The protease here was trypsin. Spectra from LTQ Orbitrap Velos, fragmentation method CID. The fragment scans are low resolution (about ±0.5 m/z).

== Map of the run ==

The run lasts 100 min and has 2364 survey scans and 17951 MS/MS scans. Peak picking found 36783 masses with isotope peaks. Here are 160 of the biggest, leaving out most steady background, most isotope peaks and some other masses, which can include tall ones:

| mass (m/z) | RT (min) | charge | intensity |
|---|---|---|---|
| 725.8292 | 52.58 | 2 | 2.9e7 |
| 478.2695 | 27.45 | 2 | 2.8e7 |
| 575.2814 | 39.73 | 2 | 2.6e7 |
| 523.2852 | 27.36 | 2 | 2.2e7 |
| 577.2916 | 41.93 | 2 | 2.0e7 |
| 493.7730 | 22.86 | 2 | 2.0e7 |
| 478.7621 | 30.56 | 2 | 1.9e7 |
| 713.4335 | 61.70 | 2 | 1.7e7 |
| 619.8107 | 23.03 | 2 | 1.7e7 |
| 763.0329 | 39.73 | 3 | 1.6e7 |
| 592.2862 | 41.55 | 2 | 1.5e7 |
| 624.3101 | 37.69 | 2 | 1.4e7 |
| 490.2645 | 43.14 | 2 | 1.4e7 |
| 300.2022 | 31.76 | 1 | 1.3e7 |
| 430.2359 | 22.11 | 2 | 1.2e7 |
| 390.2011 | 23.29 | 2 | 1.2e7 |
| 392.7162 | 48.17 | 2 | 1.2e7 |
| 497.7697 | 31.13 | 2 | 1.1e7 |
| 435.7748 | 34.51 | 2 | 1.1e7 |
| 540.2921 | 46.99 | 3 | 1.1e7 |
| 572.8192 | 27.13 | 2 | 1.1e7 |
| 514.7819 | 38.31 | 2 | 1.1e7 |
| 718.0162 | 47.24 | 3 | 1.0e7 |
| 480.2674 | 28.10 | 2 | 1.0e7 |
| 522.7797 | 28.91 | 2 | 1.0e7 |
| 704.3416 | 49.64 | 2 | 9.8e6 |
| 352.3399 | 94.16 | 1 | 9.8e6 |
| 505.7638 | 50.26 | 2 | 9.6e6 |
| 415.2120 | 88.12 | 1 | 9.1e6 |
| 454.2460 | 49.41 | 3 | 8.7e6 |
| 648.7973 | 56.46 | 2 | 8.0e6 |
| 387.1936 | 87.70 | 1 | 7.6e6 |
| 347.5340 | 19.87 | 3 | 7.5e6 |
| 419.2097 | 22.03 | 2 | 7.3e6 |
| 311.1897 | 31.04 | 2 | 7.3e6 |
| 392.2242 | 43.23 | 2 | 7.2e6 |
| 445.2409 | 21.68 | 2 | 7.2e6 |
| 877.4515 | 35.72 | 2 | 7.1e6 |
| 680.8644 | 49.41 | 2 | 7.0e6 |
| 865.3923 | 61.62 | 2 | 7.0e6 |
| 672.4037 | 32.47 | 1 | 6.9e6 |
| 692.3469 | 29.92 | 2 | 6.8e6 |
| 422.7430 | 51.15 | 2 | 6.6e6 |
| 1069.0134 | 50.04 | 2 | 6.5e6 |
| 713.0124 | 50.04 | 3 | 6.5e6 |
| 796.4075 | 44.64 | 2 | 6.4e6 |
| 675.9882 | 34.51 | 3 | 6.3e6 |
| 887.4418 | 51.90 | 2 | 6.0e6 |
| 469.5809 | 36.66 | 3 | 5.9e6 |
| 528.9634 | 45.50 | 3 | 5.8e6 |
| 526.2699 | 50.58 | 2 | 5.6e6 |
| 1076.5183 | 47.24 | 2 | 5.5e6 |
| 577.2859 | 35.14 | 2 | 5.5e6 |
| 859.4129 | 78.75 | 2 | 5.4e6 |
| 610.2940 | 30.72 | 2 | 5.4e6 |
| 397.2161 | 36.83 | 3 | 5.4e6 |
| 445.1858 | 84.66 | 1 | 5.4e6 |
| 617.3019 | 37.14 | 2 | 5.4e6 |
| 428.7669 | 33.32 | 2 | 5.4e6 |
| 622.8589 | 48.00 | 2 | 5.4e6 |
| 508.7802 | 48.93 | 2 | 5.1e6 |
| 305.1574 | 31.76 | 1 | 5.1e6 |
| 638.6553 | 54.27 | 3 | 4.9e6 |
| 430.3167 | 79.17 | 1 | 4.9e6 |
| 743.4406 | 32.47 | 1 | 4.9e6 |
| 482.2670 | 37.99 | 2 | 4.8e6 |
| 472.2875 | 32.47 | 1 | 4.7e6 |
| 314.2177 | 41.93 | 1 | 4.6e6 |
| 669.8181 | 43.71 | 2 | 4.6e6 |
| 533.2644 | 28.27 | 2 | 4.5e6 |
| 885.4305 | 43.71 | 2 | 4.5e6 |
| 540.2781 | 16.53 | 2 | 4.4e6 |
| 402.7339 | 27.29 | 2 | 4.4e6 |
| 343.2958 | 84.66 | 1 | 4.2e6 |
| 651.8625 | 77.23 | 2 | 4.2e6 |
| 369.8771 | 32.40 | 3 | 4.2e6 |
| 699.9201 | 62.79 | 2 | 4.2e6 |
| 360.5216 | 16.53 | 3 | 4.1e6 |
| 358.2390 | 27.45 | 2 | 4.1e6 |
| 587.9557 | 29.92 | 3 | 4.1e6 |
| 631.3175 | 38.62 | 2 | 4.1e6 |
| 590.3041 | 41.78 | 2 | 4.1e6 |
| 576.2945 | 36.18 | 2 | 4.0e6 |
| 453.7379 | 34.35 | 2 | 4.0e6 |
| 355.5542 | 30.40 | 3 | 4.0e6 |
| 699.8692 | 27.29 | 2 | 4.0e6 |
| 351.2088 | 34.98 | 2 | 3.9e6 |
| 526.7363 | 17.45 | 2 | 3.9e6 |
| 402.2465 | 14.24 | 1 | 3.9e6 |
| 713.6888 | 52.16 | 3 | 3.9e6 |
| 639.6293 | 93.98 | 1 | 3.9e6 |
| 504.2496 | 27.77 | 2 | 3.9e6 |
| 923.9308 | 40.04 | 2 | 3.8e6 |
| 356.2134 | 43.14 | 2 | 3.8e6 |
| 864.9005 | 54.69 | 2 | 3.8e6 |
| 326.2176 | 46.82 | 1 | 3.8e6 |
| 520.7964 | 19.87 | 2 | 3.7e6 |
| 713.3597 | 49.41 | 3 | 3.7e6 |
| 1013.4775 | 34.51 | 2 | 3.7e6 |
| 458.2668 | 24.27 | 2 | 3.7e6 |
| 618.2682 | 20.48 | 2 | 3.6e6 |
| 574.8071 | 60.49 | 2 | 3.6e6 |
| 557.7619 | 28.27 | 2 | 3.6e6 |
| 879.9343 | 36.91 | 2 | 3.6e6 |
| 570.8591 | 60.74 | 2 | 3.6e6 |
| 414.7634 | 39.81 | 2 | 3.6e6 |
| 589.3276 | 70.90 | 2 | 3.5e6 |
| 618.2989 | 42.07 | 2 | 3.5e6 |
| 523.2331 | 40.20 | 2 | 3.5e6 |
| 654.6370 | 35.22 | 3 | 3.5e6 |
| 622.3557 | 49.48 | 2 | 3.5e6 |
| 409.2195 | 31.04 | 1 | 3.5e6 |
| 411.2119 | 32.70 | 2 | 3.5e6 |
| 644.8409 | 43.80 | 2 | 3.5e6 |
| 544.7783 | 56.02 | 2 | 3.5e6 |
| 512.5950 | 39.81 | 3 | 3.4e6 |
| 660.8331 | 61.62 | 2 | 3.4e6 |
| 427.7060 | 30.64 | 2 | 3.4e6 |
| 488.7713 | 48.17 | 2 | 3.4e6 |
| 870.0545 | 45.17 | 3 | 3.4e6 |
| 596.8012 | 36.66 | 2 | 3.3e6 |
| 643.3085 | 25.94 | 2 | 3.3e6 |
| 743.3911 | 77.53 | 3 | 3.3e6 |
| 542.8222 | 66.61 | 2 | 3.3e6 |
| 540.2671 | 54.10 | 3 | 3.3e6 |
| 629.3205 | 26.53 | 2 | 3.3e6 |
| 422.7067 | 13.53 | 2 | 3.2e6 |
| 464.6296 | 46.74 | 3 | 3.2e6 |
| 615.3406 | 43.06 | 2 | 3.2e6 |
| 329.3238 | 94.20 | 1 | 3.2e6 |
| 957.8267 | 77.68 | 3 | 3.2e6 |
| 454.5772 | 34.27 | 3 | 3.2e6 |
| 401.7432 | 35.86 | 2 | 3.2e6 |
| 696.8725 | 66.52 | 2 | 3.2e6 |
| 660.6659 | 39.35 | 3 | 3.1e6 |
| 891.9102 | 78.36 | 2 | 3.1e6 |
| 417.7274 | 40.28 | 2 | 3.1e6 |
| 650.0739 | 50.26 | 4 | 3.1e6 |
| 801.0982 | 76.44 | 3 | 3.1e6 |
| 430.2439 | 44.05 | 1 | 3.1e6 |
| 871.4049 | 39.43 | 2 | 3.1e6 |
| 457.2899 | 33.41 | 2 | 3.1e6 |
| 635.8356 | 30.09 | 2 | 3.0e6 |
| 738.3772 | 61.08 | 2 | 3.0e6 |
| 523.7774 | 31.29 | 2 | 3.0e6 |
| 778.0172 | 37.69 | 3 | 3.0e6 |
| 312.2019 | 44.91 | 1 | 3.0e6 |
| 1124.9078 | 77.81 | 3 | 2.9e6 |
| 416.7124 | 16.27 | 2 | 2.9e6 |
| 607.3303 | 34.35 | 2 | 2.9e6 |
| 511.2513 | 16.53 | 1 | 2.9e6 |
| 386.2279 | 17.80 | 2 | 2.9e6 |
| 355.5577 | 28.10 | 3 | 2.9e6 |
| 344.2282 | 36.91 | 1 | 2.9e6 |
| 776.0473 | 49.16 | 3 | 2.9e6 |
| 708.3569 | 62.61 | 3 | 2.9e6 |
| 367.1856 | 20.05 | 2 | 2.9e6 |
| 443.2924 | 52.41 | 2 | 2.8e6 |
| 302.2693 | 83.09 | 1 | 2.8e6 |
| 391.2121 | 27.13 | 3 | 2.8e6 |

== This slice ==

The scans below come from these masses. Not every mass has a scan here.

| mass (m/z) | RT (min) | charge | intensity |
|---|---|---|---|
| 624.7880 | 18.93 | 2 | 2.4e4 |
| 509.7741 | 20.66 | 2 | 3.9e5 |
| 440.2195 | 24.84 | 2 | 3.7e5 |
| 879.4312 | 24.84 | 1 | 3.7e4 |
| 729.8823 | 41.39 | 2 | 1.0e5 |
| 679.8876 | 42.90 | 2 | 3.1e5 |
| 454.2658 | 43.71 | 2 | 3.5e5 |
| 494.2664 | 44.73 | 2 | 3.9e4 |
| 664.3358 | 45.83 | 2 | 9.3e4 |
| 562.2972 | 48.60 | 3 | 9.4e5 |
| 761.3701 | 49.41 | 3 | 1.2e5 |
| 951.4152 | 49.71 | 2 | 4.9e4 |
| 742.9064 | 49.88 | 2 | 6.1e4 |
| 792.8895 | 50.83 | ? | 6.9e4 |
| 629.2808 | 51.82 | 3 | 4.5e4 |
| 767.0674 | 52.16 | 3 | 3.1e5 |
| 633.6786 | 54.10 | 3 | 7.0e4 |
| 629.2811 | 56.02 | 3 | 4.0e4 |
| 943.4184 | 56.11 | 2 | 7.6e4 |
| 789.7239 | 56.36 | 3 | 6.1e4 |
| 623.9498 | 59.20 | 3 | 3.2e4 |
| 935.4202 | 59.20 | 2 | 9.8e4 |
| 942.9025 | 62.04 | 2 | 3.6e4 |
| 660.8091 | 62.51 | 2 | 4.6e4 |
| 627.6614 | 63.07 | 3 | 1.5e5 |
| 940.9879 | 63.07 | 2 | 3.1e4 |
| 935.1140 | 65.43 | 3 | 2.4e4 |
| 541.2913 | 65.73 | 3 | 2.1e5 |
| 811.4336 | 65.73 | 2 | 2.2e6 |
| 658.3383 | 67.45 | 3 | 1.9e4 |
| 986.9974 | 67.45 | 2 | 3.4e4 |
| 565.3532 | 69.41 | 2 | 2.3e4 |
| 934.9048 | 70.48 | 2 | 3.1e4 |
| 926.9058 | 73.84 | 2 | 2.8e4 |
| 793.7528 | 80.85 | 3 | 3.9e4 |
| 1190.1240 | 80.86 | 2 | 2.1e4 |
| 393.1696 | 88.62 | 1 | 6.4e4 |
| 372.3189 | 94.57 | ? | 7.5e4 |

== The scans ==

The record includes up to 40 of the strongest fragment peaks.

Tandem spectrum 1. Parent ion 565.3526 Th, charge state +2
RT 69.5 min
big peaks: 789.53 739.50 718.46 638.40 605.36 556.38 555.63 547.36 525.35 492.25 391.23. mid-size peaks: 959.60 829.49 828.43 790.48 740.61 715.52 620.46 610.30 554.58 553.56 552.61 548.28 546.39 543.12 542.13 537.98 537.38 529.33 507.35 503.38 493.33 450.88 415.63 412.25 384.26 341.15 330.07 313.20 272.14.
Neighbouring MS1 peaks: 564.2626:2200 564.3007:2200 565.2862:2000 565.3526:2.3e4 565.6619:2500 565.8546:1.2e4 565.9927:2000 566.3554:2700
Proposed peptides:
1. GLGIALITPFK | very high
Marked peaks: 391.23 [y3], 492.25 [y4], 605.36 [y5], 718.46 [y6], 789.53 [y7], 959.60 [y9], 341.15 [b4], 412.25 [b5], 525.35 [b6], 638.40 [b7], 739.50 [b8], 507.35 [b6-H2O], 620.46 [b7-H2O], 313.20 [a4], 384.26 [a5], 556.38 [parent-H2O²⁺], 493.33 [y4 13C], 740.61 [b8 13C], 790.48 [y7 13C]

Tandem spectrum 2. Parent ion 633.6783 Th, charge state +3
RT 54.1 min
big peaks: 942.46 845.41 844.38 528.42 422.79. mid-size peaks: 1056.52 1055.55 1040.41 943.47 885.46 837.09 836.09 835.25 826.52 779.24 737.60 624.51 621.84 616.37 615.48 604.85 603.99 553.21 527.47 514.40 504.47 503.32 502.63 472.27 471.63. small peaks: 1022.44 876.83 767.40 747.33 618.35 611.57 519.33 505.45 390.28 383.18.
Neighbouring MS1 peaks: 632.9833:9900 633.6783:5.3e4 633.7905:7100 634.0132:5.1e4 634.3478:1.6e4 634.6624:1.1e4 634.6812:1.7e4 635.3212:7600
Proposed peptides:
1. FGGKLPDAVGIPEEQLTK | very high
Marked peaks: 618.35 [y5], 747.33 [y6], 844.38 [y7], 422.79 [y7²⁺], 390.28 [b4], 503.32 [b5], 885.46 [b9], 942.46 [b10], 471.63 [b10²⁺], 1055.55 [b11], 528.42 [b11²⁺], 519.33 [b11-H2O²⁺], 845.41 [y7 13C], 943.47 [b10 13C], 1056.52 [b11 13C]

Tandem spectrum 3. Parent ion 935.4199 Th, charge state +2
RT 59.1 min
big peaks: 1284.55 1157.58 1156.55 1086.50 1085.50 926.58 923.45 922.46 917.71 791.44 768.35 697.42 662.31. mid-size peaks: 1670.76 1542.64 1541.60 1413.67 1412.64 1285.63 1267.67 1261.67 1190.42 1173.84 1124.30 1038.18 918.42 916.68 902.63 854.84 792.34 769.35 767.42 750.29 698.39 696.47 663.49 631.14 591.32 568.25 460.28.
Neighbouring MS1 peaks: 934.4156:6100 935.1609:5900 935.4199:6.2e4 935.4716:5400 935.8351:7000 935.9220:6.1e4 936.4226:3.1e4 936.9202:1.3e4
Proposed peptides:
1. QAEEQQAYMEAMELAK | very high
Marked peaks: 460.28 [y4], 591.32 [y5], 662.31 [y6], 791.44 [y7], 922.46 [y8], 1085.50 [y9], 1156.55 [y10], 1284.55 [y11], 1412.64 [y12], 1541.60 [y13], 1670.76 [y14], 568.25 [b5-H2O], 697.42 [b6-NH3], 767.42 [b7-H2O], 768.35 [b7-NH3], 1190.42 [b10-H2O], 926.58 [parent-H2O²⁺], 663.49 [y6 13C], 698.39 [b6-NH3 13C], 769.35 [b7-NH3 13C], 792.34 [y7 13C], 923.45 [y8 13C], 1086.50 [y9 13C], 1157.58 [y10 13C], 1285.63 [y11 13C], 1413.67 [y12 13C], 1542.64 [y13 13C]

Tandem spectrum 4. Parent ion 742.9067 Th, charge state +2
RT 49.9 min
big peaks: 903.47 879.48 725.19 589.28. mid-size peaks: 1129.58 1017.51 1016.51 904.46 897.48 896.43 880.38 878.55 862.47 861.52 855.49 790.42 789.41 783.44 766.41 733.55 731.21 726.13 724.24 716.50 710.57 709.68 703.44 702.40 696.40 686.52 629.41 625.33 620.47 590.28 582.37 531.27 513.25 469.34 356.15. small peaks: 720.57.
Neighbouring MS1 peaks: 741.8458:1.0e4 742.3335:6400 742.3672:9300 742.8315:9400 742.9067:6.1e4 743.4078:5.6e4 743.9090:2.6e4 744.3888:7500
Proposed peptides:
1. INQLLNSLPSETR | very high
Marked peaks: 589.28 [y5], 702.40 [y6], 789.41 [y7], 903.47 [y8], 1016.51 [y9], 1129.58 [y10], 629.41 [y11²⁺], 686.52 [y12²⁺], 356.15 [b3], 469.34 [b4], 582.37 [b5], 696.40 [b6], 783.44 [b7], 896.43 [b8], 620.47 [y11-H2O²⁺], 766.41 [b7-NH3], 878.55 [b8-H2O], 879.48 [b8-NH3], 590.28 [y5 13C], 703.44 [y6 13C], 790.42 [y7 13C], 880.38 [b8-NH3 13C], 897.48 [b8 13C], 904.46 [y8 13C], 1017.51 [y9 13C]

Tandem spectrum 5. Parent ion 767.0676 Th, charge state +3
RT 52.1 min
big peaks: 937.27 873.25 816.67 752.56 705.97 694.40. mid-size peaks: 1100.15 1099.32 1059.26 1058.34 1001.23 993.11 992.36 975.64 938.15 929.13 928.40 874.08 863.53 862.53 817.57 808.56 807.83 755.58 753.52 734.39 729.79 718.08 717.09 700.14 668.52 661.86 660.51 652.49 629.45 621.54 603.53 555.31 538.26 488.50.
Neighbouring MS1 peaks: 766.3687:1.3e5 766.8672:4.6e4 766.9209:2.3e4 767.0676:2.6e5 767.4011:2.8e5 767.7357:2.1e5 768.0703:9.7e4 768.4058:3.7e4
Proposed peptides:
1. LANQQLQANIDDLKSDVATNK | very high
Marked peaks: 734.39 [y7], 862.53 [y8], 975.64 [y9], 488.50 [y9²⁺], 603.53 [y11²⁺], 717.09 [y13²⁺], 752.56 [y14²⁺], 816.67 [y15²⁺], 873.25 [y16²⁺], 937.27 [y17²⁺], 1001.23 [y18²⁺], 1058.34 [y19²⁺], 705.97 [y19³⁺], 555.31 [b5], 668.52 [b6], 629.45 [y6-H2O], 538.26 [b5-NH3]

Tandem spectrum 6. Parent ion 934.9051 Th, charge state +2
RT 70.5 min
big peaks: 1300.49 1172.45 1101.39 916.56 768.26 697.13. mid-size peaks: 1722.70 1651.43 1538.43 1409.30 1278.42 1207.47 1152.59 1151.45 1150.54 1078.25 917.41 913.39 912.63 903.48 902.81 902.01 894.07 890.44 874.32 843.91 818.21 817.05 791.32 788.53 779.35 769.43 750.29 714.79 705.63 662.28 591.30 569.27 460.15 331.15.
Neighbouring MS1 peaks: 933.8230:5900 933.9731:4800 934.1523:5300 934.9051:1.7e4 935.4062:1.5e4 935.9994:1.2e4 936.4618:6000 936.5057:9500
Compared with scan 3, the neutral mass is about 1.03 Da lighter. The peaks in common include that scan's y4, y5, y6 and y7.
Proposed peptides:
1. (pyro)-QAEEQQAYM(ox)EAMELAK | very high
Marked peaks: 331.15 [y3], 460.15 [y4], 591.30 [y5], 662.28 [y6], 791.32 [y7], 1101.39 [y9], 1172.45 [y10], 1300.49 [y11], 714.79 [y12²⁺], 779.35 [y13²⁺], 843.91 [y14²⁺], 569.27 [b5], 697.13 [b6], 768.26 [b7], 1078.25 [b9], 1207.47 [b10], 1278.42 [b11], 1409.30 [b12], 1538.43 [b13], 1651.43 [b14], 1722.70 [b15], 750.29 [b7-H2O], 769.43 [b7 13C]

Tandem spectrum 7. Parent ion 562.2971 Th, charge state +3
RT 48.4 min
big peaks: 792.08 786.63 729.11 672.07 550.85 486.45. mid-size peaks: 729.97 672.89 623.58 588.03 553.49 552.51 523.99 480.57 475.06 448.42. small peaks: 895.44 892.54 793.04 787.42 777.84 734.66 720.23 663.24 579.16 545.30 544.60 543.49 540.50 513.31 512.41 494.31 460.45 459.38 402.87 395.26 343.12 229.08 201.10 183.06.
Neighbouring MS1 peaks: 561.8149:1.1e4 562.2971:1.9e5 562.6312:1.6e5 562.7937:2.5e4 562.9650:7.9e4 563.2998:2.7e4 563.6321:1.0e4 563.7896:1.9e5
Proposed peptides: no peptide assigned

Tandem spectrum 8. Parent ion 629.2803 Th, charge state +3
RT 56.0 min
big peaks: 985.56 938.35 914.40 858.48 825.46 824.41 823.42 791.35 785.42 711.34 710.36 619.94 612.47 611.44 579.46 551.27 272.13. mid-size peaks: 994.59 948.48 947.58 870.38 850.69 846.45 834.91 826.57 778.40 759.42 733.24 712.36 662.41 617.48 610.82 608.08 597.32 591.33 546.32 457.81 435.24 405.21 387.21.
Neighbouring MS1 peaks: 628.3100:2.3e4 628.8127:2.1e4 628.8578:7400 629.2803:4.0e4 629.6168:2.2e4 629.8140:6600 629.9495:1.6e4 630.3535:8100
Compared with scan 3, this peptide measures about 15.99 Da heavier. Shared peaks include scan 3's y5, y6 and y7. Shifted by that mass: that scan's y8 to 938.35.
Proposed peptides:
1. QAEEQQAYM(ox)EAMELAK | high
Marked peaks: 591.33 [y5], 662.41 [y6], 791.35 [y7], 938.35 [y8], 551.27 [y9²⁺], 785.42 [b7], 778.40 [b13²⁺], 834.91 [b14²⁺ or y14-H2O²⁺], 870.38 [b15²⁺ or y15-H2O²⁺]

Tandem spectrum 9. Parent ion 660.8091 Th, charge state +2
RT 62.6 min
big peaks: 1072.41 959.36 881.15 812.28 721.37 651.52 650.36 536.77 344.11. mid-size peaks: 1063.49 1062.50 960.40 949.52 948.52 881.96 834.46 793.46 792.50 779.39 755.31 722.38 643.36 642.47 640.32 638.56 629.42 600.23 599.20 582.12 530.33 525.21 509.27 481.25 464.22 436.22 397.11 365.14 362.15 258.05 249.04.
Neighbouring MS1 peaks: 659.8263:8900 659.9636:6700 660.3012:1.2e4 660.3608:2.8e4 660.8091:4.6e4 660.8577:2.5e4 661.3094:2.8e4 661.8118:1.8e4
Proposed peptides:
1. FTIFGDDYNTK | very high
Marked peaks: 525.21 [y4], 640.32 [y5], 755.31 [y6], 812.28 [y7], 959.36 [y8], 1072.41 [y9], 536.77 [y9²⁺], 249.04 [b2], 509.27 [b4], 481.25 [a4], 344.11 [b3-H2O or y3-H2O], 651.52 [parent-H2O²⁺], 960.40 [y8 13C]

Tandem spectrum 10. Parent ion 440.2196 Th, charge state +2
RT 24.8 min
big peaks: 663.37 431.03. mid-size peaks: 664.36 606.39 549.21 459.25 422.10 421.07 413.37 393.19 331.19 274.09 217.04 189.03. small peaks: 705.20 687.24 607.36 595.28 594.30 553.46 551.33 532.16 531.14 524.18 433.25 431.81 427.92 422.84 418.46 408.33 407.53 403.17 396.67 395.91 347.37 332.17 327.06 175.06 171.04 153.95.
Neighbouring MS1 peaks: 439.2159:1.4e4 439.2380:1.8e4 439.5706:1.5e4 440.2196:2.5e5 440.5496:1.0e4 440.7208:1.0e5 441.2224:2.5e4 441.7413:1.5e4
Proposed peptides:
1. SEGFQGVR | very high
Marked peaks: 175.06 [y1], 331.19 [y3], 459.25 [y4], 606.39 [y5], 663.37 [y6], 396.67 [y7²⁺], 217.04 [b2], 421.07 [b4], 549.21 [b5], 705.20 [b7], 531.14 [b5-H2O], 189.03 [a2], 393.19 [a4], 431.03 [parent-H2O²⁺], 607.36 [y5 13C], 664.36 [y6 13C]

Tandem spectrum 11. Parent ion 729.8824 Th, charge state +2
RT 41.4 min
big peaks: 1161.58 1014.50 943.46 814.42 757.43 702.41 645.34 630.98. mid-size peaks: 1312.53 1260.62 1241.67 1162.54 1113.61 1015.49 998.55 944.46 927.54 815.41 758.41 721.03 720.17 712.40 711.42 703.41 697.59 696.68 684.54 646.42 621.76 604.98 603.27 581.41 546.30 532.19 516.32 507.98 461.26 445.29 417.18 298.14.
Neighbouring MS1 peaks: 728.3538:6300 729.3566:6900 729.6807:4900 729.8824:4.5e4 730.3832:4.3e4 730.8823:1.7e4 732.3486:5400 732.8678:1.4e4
Proposed peptides:
1. VVVFAEGPQADQAK | very high
Marked peaks: 461.26 [y4], 532.19 [y5], 757.43 [y7], 814.42 [y8], 943.46 [y9], 1014.50 [y10], 507.98 [y10²⁺], 1161.58 [y11], 581.41 [y11²⁺], 1260.62 [y12], 630.98 [y12²⁺], 298.14 [b3], 445.29 [b4], 516.32 [b5], 645.34 [b6], 702.41 [b7], 927.54 [b9], 998.55 [b10], 1113.61 [b11], 1241.67 [b12], 1312.53 [b13], 721.03 [parent-H2O²⁺], 646.42 [b6 13C], 703.41 [b7 13C], 758.41 [y7 13C], 815.41 [y8 13C], 944.46 [y9 13C], 1015.49 [y10 13C], 1162.54 [y11 13C]

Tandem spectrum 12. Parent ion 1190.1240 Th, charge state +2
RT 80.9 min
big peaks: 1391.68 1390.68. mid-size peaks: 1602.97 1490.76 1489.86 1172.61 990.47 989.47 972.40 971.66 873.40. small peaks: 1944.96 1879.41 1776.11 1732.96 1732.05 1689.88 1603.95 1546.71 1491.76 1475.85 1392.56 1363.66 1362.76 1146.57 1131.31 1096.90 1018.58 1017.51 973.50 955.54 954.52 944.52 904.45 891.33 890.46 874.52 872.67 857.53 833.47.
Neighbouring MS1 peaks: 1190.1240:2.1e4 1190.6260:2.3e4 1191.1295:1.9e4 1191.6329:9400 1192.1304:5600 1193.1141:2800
Proposed peptides:
1. DNIASFELVPYILAAASSVAEAK | high
Marked peaks: 833.47 [y9], 904.45 [y10], 1017.51 [y11], 1390.68 [y14], 1489.86 [y15], 1602.97 [y16], 1732.05 [y17], 890.46 [b8], 989.47 [b9], 1362.76 [b12], 1475.85 [b13], 1546.71 [b14], 873.40 [b8-NH3], 971.66 [b9-H2O], 972.40 [b9-NH3], 1944.96 [b19-NH3], 874.52 [b8-NH3 13C], 891.33 [b8 13C], 973.50 [b9-NH3 13C], 990.47 [b9 13C], 1018.58 [y11 13C], 1391.68 [y14 13C], 1490.76 [y15 13C], 1603.95 [y16 13C], 1732.96 [y17 13C]

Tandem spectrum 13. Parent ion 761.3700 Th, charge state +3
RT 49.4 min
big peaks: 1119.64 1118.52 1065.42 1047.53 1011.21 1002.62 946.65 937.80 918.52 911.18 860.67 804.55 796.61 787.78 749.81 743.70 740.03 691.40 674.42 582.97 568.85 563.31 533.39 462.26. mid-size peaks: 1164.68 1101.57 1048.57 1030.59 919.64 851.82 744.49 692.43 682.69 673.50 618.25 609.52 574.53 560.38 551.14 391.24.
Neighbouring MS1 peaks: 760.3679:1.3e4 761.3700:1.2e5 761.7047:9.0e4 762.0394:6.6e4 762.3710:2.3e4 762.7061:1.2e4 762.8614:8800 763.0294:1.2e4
Proposed peptides: no reliable match

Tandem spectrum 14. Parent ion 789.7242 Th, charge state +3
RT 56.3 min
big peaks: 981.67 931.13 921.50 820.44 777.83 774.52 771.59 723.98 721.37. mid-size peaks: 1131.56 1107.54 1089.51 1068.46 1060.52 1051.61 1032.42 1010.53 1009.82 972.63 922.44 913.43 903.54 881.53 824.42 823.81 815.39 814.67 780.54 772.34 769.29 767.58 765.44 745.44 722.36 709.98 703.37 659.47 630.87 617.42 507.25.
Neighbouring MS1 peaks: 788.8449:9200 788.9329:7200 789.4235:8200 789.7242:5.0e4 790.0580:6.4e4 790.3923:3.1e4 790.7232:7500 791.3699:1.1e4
Proposed peptides:
1. VGDEVKADVFAEGETVDVTGTTK | very high
Marked peaks: 507.25 [y5], 721.37 [y7], 820.44 [y8], 921.50 [y9], 1107.54 [y11], 777.83 [y15²⁺], 913.43 [b9], 1131.56 [b11], 630.87 [b12²⁺], 659.47 [b13²⁺], 723.98 [b14²⁺], 774.52 [b15²⁺], 823.81 [b16²⁺], 881.53 [b17²⁺], 931.13 [b18²⁺], 981.67 [b19²⁺], 703.37 [y7-H2O], 765.44 [b15-H2O²⁺], 972.63 [b19-H2O²⁺], 1051.61 [b21-H2O²⁺], 1060.52 [b10 or b21²⁺], 722.36 [y7 13C], 922.44 [y9 13C]

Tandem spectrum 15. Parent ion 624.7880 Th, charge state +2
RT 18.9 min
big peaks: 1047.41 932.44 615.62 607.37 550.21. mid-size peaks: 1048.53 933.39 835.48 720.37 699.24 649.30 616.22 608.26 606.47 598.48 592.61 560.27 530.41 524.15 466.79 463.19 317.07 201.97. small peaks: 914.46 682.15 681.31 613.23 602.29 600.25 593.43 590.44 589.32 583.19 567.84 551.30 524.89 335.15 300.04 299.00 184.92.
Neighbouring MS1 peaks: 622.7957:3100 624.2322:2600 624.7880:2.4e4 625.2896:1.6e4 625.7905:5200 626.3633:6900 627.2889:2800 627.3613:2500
Proposed peptides:
1. NSDPDAVSGASTK | very high
Marked peaks: 335.15 [y3], 463.19 [y5], 550.21 [y6], 649.30 [y7], 720.37 [y8], 835.48 [y9], 932.44 [y10], 466.79 [y10²⁺], 1047.41 [y11], 524.15 [y11²⁺], 567.84 [y12²⁺], 201.97 [b2], 317.07 [b3], 600.25 [b6], 699.24 [b7], 184.92 [b2-NH3], 299.00 [b3-H2O], 583.19 [b6-NH3], 681.31 [b7-H2O], 682.15 [b7-NH3], 615.62 [parent-H2O²⁺], 551.30 [y6 13C], 933.39 [y10 13C], 1048.53 [y11 13C]

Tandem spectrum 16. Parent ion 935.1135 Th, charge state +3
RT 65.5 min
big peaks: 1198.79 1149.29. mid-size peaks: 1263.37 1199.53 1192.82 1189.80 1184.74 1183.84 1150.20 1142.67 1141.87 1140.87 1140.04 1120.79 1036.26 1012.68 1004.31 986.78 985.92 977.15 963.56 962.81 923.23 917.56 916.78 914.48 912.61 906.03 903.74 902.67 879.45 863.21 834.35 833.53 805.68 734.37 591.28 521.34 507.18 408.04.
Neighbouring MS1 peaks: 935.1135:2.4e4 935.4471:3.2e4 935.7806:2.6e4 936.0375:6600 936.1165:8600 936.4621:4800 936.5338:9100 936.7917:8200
Proposed peptides:
1. DYEVGSEVTVDTFKEGDVVNVTGTSR | very high
Marked peaks: 521.34 [y5], 734.37 [y7], 833.53 [y8], 805.68 [y15²⁺], 863.21 [y16²⁺], 912.61 [y17²⁺], 962.81 [y18²⁺], 1012.68 [y19²⁺], 1120.79 [y21²⁺], 1149.29 [y22²⁺], 1198.79 [y23²⁺], 1263.37 [y24²⁺], 408.04 [b3], 507.18 [b4], 879.45 [b8], 985.92 [b18²⁺], 1192.82 [b22²⁺], 914.48 [y9-H2O], 1140.04 [y22-H2O²⁺], 1189.80 [y23-H2O²⁺], 977.15 [b18-H2O²⁺], 834.35 [y8 13C]

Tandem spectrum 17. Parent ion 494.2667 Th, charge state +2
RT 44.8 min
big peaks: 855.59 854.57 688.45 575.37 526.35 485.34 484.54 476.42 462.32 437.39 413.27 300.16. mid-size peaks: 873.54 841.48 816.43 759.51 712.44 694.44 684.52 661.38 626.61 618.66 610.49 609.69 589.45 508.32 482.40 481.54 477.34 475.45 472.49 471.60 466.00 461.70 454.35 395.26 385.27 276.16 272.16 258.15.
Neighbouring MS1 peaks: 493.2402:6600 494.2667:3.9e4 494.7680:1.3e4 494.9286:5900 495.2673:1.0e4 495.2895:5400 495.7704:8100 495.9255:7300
Proposed peptides:
1. GGGGALLWEK | very high
Marked peaks: 276.16 [y2], 462.32 [y3], 575.37 [y4], 688.45 [y5], 759.51 [y6], 816.43 [y7], 873.54 [y8], 437.39 [y8²⁺], 466.00 [y9²⁺], 300.16 [b5], 413.27 [b6], 526.35 [b7], 712.44 [b8], 841.48 [b9], 258.15 [y2-H2O], 395.26 [b6-H2O], 508.32 [b7-H2O], 694.44 [b8-H2O], 272.16 [a5], 385.27 [a6], 485.34 [parent-H2O²⁺]

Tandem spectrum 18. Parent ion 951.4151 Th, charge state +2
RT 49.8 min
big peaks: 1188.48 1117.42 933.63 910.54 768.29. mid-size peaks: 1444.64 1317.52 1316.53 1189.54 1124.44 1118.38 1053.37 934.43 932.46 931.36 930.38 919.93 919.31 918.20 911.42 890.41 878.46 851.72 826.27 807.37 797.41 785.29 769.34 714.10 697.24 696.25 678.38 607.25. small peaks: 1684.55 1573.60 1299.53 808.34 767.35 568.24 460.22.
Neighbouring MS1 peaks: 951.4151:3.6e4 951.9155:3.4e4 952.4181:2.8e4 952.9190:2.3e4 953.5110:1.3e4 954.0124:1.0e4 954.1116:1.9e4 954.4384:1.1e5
Compared with scan 8, the neutral mass is about 16.00 Da heavier. Shared peaks include scan 8's b7. Moved by the same mass: scan 8's y5 to 607.25, y6 to 678.38, y7 to 807.37.
Proposed peptides:
1. QAEEQQAYM(ox)EAM(ox)ELAK | very high
Marked peaks: 460.22 [y4], 607.25 [y5], 678.38 [y6], 807.37 [y7], 1117.42 [y9], 1188.48 [y10], 1316.53 [y11], 1444.64 [y12], 1573.60 [y13], 851.72 [y14²⁺], 785.29 [b7], 1684.55 [b14], 1299.53 [y11-NH3], 878.46 [y15-H2O²⁺], 568.24 [b5-H2O], 696.25 [b6-H2O], 697.24 [b6-NH3], 767.35 [b7-H2O], 768.29 [b7-NH3], 930.38 [b8-H2O], 931.36 [b8-NH3], 714.10 [b6 or y12-H2O²⁺], 769.34 [b7-NH3 13C], 808.34 [y7 13C], 1118.38 [y9 13C], 1189.54 [y10 13C], 1317.52 [y11 13C]

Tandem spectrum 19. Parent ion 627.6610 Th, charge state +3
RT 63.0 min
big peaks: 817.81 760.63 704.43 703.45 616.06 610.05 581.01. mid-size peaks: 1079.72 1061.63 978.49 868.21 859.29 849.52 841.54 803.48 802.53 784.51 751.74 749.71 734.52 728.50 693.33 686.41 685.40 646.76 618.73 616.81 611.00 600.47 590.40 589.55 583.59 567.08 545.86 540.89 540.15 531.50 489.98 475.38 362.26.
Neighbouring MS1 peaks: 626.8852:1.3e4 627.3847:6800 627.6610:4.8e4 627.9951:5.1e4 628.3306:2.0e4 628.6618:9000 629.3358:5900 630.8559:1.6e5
Proposed peptides:
1. DIHIAALDETVNNLNTK | very high
Marked peaks: 362.26 [y3], 475.38 [y4], 703.45 [y6], 802.53 [y7], 734.52 [b7], 849.52 [b8], 978.49 [b9], 489.98 [b9²⁺], 1079.72 [b10], 540.15 [b10²⁺], 646.76 [b12²⁺], 760.63 [b14²⁺], 868.21 [b16²⁺], 685.40 [y6-H2O], 686.41 [y6-NH3], 784.51 [y7-H2O], 749.71 [y14-H2O²⁺], 1061.63 [b10-H2O], 531.50 [b10-H2O²⁺], 581.01 [b11-H2O²⁺], 589.55 [y5 or y16³⁺], 704.43 [y6 13C], 803.48 [y7 13C]

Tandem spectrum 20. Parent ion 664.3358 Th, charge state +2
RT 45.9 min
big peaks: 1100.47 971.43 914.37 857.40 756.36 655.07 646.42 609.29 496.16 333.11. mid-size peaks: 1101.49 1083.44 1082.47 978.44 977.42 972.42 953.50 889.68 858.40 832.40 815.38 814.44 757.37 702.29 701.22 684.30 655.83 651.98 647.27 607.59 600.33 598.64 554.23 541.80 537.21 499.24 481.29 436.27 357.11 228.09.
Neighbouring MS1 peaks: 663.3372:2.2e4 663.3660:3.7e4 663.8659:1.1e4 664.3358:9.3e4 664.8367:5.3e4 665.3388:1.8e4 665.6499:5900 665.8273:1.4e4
Proposed peptides:
1. INEGGTFLYSAR | very high
Marked peaks: 333.11 [y3], 496.16 [y4], 609.29 [y5], 756.36 [y6], 857.40 [y7], 914.37 [y8], 971.43 [y9], 1100.47 [y10], 228.09 [b2], 357.11 [b3], 832.40 [b8], 1082.47 [b10], 554.23 [b6-H2O], 701.22 [b7-H2O], 702.29 [b7-NH3], 814.44 [b8-H2O], 815.38 [b8-NH3], 977.42 [b9-H2O], 978.44 [b9-NH3], 655.07 [parent-H2O²⁺], 757.37 [y6 13C], 858.40 [y7 13C], 972.42 [y9 13C], 1101.49 [y10 13C]

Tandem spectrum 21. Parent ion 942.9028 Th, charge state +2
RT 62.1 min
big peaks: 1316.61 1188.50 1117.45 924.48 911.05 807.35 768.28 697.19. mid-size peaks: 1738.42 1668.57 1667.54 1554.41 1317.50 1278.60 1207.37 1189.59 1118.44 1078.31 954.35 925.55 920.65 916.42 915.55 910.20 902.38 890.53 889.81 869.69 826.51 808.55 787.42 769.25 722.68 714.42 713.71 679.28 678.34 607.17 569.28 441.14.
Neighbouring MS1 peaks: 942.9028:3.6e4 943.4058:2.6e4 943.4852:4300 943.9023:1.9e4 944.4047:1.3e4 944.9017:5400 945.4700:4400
Relative to scan 6, this peptide measures about 16.00 Da heavier. Recurring here: scan 6's b5, b6, b7, b9 and b10. Shifted by that mass: scan 6's b13 to 1554.41, b14 to 1667.54, y5 to 607.17, y6 to 678.34, y7 to 807.35.
Proposed peptides:
1. (pyro)-QAEEQQAYM(ox)EAM(ox)ELAK | very high
Marked peaks: 607.17 [y5], 678.34 [y6], 807.35 [y7], 954.35 [y8], 1117.45 [y9], 1188.50 [y10], 1316.61 [y11], 787.42 [y13²⁺], 441.14 [b4], 569.28 [b5], 697.19 [b6], 768.28 [b7], 1078.31 [b9], 1207.37 [b10], 1554.41 [b13], 1667.54 [b14], 769.25 [b7 13C], 1118.44 [y9 13C], 1189.59 [y10 13C], 1317.50 [y11 13C], 1668.57 [b14 13C]

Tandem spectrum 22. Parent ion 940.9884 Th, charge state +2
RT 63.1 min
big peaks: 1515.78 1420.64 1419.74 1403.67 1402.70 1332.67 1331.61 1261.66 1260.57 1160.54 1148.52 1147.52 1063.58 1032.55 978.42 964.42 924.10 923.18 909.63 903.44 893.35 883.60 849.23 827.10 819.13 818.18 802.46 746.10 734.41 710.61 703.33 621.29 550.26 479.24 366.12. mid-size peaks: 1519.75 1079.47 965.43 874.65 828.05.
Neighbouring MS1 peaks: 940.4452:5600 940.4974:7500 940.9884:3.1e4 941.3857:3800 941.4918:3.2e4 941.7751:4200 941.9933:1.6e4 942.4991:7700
The same neutral mass as scan 19, at another charge and at about the same time. Recurring here: scan 19's b7, b9, b10, y6 and y7.
Proposed peptides:
1. DIHIAALDETVNNLNTK | very high
Marked peaks: 703.33 [y6], 802.46 [y7], 903.44 [y8], 1032.55 [y9], 1147.52 [y10], 1260.57 [y11], 1331.61 [y12], 1402.70 [y13], 1515.78 [y14], 827.10 [y15²⁺], 883.60 [y16²⁺], 366.12 [b3], 479.24 [b4], 550.26 [b5], 621.29 [b6], 734.41 [b7], 978.42 [b9], 1079.47 [b10], 1519.75 [b14], 874.65 [y16-H2O²⁺], 1160.54 [b11-H2O], 1148.52 [y10 13C], 1261.66 [y11 13C], 1332.67 [y12 13C], 1403.67 [y13 13C]

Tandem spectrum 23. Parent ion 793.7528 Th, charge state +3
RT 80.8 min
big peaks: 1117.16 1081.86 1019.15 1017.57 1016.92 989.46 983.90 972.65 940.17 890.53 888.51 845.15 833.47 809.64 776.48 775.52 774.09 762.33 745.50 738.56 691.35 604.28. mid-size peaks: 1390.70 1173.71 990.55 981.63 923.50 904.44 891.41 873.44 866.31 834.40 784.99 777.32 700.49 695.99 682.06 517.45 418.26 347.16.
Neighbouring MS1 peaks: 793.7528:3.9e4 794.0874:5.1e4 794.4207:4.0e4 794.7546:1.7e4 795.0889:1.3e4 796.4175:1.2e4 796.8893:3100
The same neutral mass as scan 12, at another charge and at about the same time. Shared peaks include that scan's b8, b9, y9, y10, y11 and y14.
Proposed peptides:
1. DNIASFELVPYILAAASSVAEAK | very high
Marked peaks: 347.16 [y3], 418.26 [y4], 517.45 [y5], 604.28 [y6], 691.35 [y7], 762.33 [y8], 833.47 [y9], 904.44 [y10], 1017.57 [y11], 1390.70 [y14], 695.99 [y14²⁺], 745.50 [y15²⁺], 866.31 [y17²⁺], 940.17 [y18²⁺], 983.90 [y19²⁺], 1019.15 [y20²⁺], 890.53 [b8], 989.46 [b9], 682.06 [b12²⁺], 738.56 [b13²⁺], 774.09 [b14²⁺], 809.64 [b15²⁺], 845.15 [b16²⁺], 888.51 [b17²⁺], 981.63 [b19²⁺], 1016.92 [b20²⁺], 1081.86 [b21²⁺], 1117.16 [b22²⁺], 873.44 [b8-NH3], 972.65 [b19-H2O²⁺], 834.40 [y9 13C], 891.41 [b8 13C], 990.55 [b9 13C]

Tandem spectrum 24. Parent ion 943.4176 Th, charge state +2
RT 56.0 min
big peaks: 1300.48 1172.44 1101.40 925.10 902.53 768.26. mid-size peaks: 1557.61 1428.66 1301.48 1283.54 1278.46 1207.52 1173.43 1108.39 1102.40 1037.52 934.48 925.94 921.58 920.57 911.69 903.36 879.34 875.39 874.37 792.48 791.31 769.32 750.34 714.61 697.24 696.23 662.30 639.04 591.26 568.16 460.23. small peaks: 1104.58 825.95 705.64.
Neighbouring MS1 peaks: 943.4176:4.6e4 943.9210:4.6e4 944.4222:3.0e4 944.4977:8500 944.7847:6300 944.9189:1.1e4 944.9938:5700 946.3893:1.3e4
The same neutral mass as scan 8, at another charge and at about the same time. Shared peaks include that scan's y5, y6 and y7.
Proposed peptides:
1. QAEEQQAYM(ox)EAMELAK | very high
Marked peaks: 460.23 [y4], 591.26 [y5], 662.30 [y6], 791.31 [y7], 1101.40 [y9], 1172.44 [y10], 1300.48 [y11], 1428.66 [y12], 1557.61 [y13], 879.34 [y15²⁺], 1283.54 [y11-NH3], 568.16 [b5-H2O], 696.23 [b6-H2O], 697.24 [b6-NH3], 768.26 [b7-NH3], 1207.52 [b10-NH3], 1278.46 [b11-NH3], 934.48 [parent-H2O²⁺], 769.32 [b7-NH3 13C], 792.48 [y7 13C], 1102.40 [y9 13C], 1173.43 [y10 13C], 1301.48 [y11 13C]

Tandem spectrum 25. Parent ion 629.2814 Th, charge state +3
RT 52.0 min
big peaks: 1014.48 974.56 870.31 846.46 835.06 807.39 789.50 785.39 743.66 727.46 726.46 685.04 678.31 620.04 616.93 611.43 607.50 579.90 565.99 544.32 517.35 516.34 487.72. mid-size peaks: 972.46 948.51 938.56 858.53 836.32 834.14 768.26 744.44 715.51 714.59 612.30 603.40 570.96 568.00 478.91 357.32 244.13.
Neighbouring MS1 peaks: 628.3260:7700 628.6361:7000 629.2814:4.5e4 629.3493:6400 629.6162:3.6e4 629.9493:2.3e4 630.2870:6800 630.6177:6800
Against scan 18, the neutral mass is about 15.99 Da lighter. Shared peaks include that scan's b7, y5, y6 and y7.
Proposed peptides:
1. QAEEQQAYMEAM(ox)ELAK | high
Marked peaks: 607.50 [y5], 678.31 [y6], 807.39 [y7], 938.56 [y8], 785.39 [b7], 948.51 [b8], 835.06 [b14²⁺], 768.26 [b7-NH3], 870.31 [b15²⁺ or y15-H2O²⁺]

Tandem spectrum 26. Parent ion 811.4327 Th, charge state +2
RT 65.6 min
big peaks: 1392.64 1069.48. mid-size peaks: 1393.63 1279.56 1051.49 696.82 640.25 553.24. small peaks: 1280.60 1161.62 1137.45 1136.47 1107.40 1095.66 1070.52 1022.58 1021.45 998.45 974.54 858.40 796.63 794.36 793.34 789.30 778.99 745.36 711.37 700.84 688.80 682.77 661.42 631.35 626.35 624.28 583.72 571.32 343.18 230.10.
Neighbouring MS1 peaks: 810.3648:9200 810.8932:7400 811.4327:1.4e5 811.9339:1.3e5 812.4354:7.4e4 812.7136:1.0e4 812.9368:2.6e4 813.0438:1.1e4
Proposed peptides:
1. FVDVIHTDAAPIIPN | very high
Marked peaks: 230.10 [y2], 343.18 [y3], 553.24 [y5], 711.37 [b6], 998.45 [b9], 1069.48 [b10], 583.72 [b11²⁺], 1279.56 [b12], 640.25 [b12²⁺], 1392.64 [b13], 696.82 [b13²⁺], 745.36 [b14²⁺], 793.34 [y8-NH3], 1051.49 [b10-H2O], 1070.52 [b10 13C], 1280.60 [b12 13C], 1393.63 [b13 13C]

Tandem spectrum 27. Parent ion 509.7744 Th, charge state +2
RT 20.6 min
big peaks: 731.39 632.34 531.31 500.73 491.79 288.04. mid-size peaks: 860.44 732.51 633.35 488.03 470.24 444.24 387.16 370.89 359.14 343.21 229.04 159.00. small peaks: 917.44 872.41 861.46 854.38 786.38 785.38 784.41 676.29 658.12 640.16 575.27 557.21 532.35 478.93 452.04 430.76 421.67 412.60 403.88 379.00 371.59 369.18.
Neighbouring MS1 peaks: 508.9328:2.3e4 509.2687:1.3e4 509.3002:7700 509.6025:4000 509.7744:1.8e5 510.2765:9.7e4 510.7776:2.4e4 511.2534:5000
Proposed peptides:
1. TGEVTSTPVK | very high
Marked peaks: 343.21 [y3], 444.24 [y4], 531.31 [y5], 632.34 [y6], 731.39 [y7], 860.44 [y8], 430.76 [y8²⁺], 917.44 [y9], 159.00 [b2], 288.04 [b3], 387.16 [b4], 575.27 [b6], 676.29 [b7], 872.41 [b9], 229.04 [y2-NH3], 369.18 [b4-H2O], 470.24 [b5-H2O], 557.21 [b6-H2O], 854.38 [b9-H2O], 359.14 [a4], 500.73 [parent-H2O²⁺], 532.35 [y5 13C], 633.35 [y6 13C], 732.51 [y7 13C], 861.46 [y8 13C]

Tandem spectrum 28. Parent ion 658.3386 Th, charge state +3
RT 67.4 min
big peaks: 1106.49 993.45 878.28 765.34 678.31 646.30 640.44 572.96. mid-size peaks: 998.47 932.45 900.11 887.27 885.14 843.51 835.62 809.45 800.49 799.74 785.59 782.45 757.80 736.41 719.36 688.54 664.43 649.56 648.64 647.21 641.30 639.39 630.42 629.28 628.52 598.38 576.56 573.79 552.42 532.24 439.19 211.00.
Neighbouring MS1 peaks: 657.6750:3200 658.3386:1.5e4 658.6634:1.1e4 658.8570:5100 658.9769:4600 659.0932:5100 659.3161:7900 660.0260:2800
Proposed peptides:
1. GGEIQLTDAIDTLNQTQR | high
Marked peaks: 532.24 [y4], 646.30 [y5], 688.54 [y12²⁺], 598.38 [b6], 998.47 [b10], 664.43 [b13²⁺], 785.59 [b15²⁺], 900.11 [b17²⁺], 843.51 [y7-NH3], 647.21 [y5 13C]

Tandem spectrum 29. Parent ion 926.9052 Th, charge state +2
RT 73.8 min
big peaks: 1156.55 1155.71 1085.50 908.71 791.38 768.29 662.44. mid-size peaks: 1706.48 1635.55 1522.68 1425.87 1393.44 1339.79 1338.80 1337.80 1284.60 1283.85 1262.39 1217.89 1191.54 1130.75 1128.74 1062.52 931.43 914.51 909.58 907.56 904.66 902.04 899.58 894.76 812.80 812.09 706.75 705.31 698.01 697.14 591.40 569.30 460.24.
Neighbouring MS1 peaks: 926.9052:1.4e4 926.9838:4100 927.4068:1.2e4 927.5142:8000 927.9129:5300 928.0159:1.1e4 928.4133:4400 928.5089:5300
Relative to scan 6, the neutral mass is about 16.00 Da lighter. The peaks in common include that scan's b5, b6, b7, y4, y5, y6 and y7. Shifted by that mass: that scan's b9 to 1062.52, b10 to 1191.54, b11 to 1262.39, b12 to 1393.44, b13 to 1522.68.
Proposed peptides:
1. (pyro)-QAEEQQAYMEAMELAK | very high
Marked peaks: 460.24 [y4], 591.40 [y5], 662.44 [y6], 791.38 [y7], 1085.50 [y9], 1156.55 [y10], 1284.60 [y11], 706.75 [y12²⁺], 569.30 [b5], 697.14 [b6], 768.29 [b7], 931.43 [b8], 1062.52 [b9], 1191.54 [b10], 1262.39 [b11], 1393.44 [b12], 1522.68 [b13], 1635.55 [b14], 1706.48 [b15], 698.01 [b6 13C]

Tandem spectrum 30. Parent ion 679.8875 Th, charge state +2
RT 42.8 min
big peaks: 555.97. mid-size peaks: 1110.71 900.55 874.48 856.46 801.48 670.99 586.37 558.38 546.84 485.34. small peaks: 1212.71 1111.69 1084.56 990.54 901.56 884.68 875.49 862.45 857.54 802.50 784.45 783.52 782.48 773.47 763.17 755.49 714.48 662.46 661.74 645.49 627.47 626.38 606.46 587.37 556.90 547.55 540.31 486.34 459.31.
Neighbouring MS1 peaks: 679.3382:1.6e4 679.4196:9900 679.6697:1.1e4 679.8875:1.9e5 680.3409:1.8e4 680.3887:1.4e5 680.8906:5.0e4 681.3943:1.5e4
Proposed peptides:
1. FTPIVSQTPIQK | very high
Marked peaks: 485.34 [y4], 586.37 [y5], 714.48 [y6], 801.48 [y7], 900.55 [y8], 1110.71 [y10], 555.97 [y10²⁺], 558.38 [b5], 773.47 [b7], 874.48 [b8], 1212.71 [b11], 546.84 [y10-H2O²⁺], 540.31 [b5-H2O], 755.49 [b7-H2O], 856.46 [b8-H2O], 670.99 [parent-H2O²⁺], 486.34 [y4 13C], 587.37 [y5 13C], 802.50 [y7 13C], 875.49 [b8 13C], 901.56 [y8 13C], 1111.69 [y10 13C]

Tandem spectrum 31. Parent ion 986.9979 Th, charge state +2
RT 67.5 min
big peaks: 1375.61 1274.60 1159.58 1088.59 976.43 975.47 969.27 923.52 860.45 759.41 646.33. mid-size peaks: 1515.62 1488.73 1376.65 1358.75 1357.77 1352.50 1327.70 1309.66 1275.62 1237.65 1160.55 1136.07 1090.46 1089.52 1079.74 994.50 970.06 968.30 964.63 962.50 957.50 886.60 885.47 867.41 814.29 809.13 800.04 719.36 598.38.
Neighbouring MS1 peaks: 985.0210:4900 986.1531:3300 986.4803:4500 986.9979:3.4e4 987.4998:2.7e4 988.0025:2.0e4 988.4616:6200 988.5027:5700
Proposed peptides:
1. GGEIQLTDAIDTLNQTQR | very high
Marked peaks: 646.33 [y5], 759.41 [y6], 860.45 [y7], 975.47 [y8], 1088.59 [y9], 1159.58 [y10], 1274.60 [y11], 1375.61 [y12], 1488.73 [y13], 809.13 [y14²⁺], 598.38 [b6], 814.29 [b8], 885.47 [b9], 1327.70 [b13], 957.50 [y8-H2O], 800.04 [y14-H2O²⁺], 867.41 [b9-H2O], 1309.66 [b13-H2O], 886.60 [b9 13C], 976.43 [y8 13C], 1089.52 [y9 13C], 1160.55 [y10 13C], 1275.62 [y11 13C], 1376.65 [y12 13C]

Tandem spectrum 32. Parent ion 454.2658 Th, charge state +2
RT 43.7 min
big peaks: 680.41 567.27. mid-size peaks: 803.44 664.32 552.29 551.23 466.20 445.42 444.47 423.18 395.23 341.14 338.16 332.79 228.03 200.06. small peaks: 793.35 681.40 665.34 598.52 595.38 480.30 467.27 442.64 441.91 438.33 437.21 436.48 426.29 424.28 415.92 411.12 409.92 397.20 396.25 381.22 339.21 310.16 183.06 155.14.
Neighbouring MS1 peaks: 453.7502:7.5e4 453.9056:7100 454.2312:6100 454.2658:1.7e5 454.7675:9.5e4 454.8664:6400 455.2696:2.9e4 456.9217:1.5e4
Proposed peptides: unassigned

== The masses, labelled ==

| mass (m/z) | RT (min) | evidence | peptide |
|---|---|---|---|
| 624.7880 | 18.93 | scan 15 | NSDPDAVSGASTK |
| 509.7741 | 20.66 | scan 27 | TGEVTSTPVK |
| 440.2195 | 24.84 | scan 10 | SEGFQGVR |
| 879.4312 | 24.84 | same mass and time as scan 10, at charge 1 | SEGFQGVR |
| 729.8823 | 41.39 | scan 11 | VVVFAEGPQADQAK |
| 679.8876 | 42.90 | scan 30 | FTPIVSQTPIQK |
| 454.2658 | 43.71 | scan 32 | unknown |
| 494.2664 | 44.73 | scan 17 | GGGGALLWEK |
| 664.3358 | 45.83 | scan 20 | INEGGTFLYSAR |
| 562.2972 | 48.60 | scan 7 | unknown |
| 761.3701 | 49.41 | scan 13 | unknown |
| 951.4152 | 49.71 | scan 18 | QAEEQQAYM(ox)EAM(ox)ELAK |
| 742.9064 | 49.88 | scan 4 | INQLLNSLPSETR |
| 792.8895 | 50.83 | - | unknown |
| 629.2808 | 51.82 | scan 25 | QAEEQQAYMEAM(ox)ELAK |
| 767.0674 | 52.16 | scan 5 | LANQQLQANIDDLKSDVATNK |
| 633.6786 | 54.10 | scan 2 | FGGKLPDAVGIPEEQLTK |
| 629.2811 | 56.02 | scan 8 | QAEEQQAYM(ox)EAMELAK |
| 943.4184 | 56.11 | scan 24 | QAEEQQAYM(ox)EAMELAK |
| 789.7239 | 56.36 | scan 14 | VGDEVKADVFAEGETVDVTGTTK |
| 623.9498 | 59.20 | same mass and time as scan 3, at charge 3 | QAEEQQAYMEAMELAK |
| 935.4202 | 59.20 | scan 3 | QAEEQQAYMEAMELAK |
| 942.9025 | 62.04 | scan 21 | (pyro)-QAEEQQAYM(ox)EAM(ox)ELAK |
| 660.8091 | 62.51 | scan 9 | FTIFGDDYNTK |
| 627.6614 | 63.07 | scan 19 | DIHIAALDETVNNLNTK |
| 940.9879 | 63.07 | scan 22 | DIHIAALDETVNNLNTK |
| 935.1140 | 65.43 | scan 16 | DYEVGSEVTVDTFKEGDVVNVTGTSR |
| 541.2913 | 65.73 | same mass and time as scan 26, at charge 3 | FVDVIHTDAAPIIPN |
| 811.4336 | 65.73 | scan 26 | FVDVIHTDAAPIIPN |
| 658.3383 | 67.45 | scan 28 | GGEIQLTDAIDTLNQTQR |
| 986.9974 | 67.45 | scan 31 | GGEIQLTDAIDTLNQTQR |
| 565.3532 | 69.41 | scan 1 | GLGIALITPFK |
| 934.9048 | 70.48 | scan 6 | (pyro)-QAEEQQAYM(ox)EAMELAK |
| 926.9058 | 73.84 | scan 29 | (pyro)-QAEEQQAYMEAMELAK |
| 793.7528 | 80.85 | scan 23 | DNIASFELVPYILAAASSVAEAK |
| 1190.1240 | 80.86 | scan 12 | DNIASFELVPYILAAASSVAEAK |
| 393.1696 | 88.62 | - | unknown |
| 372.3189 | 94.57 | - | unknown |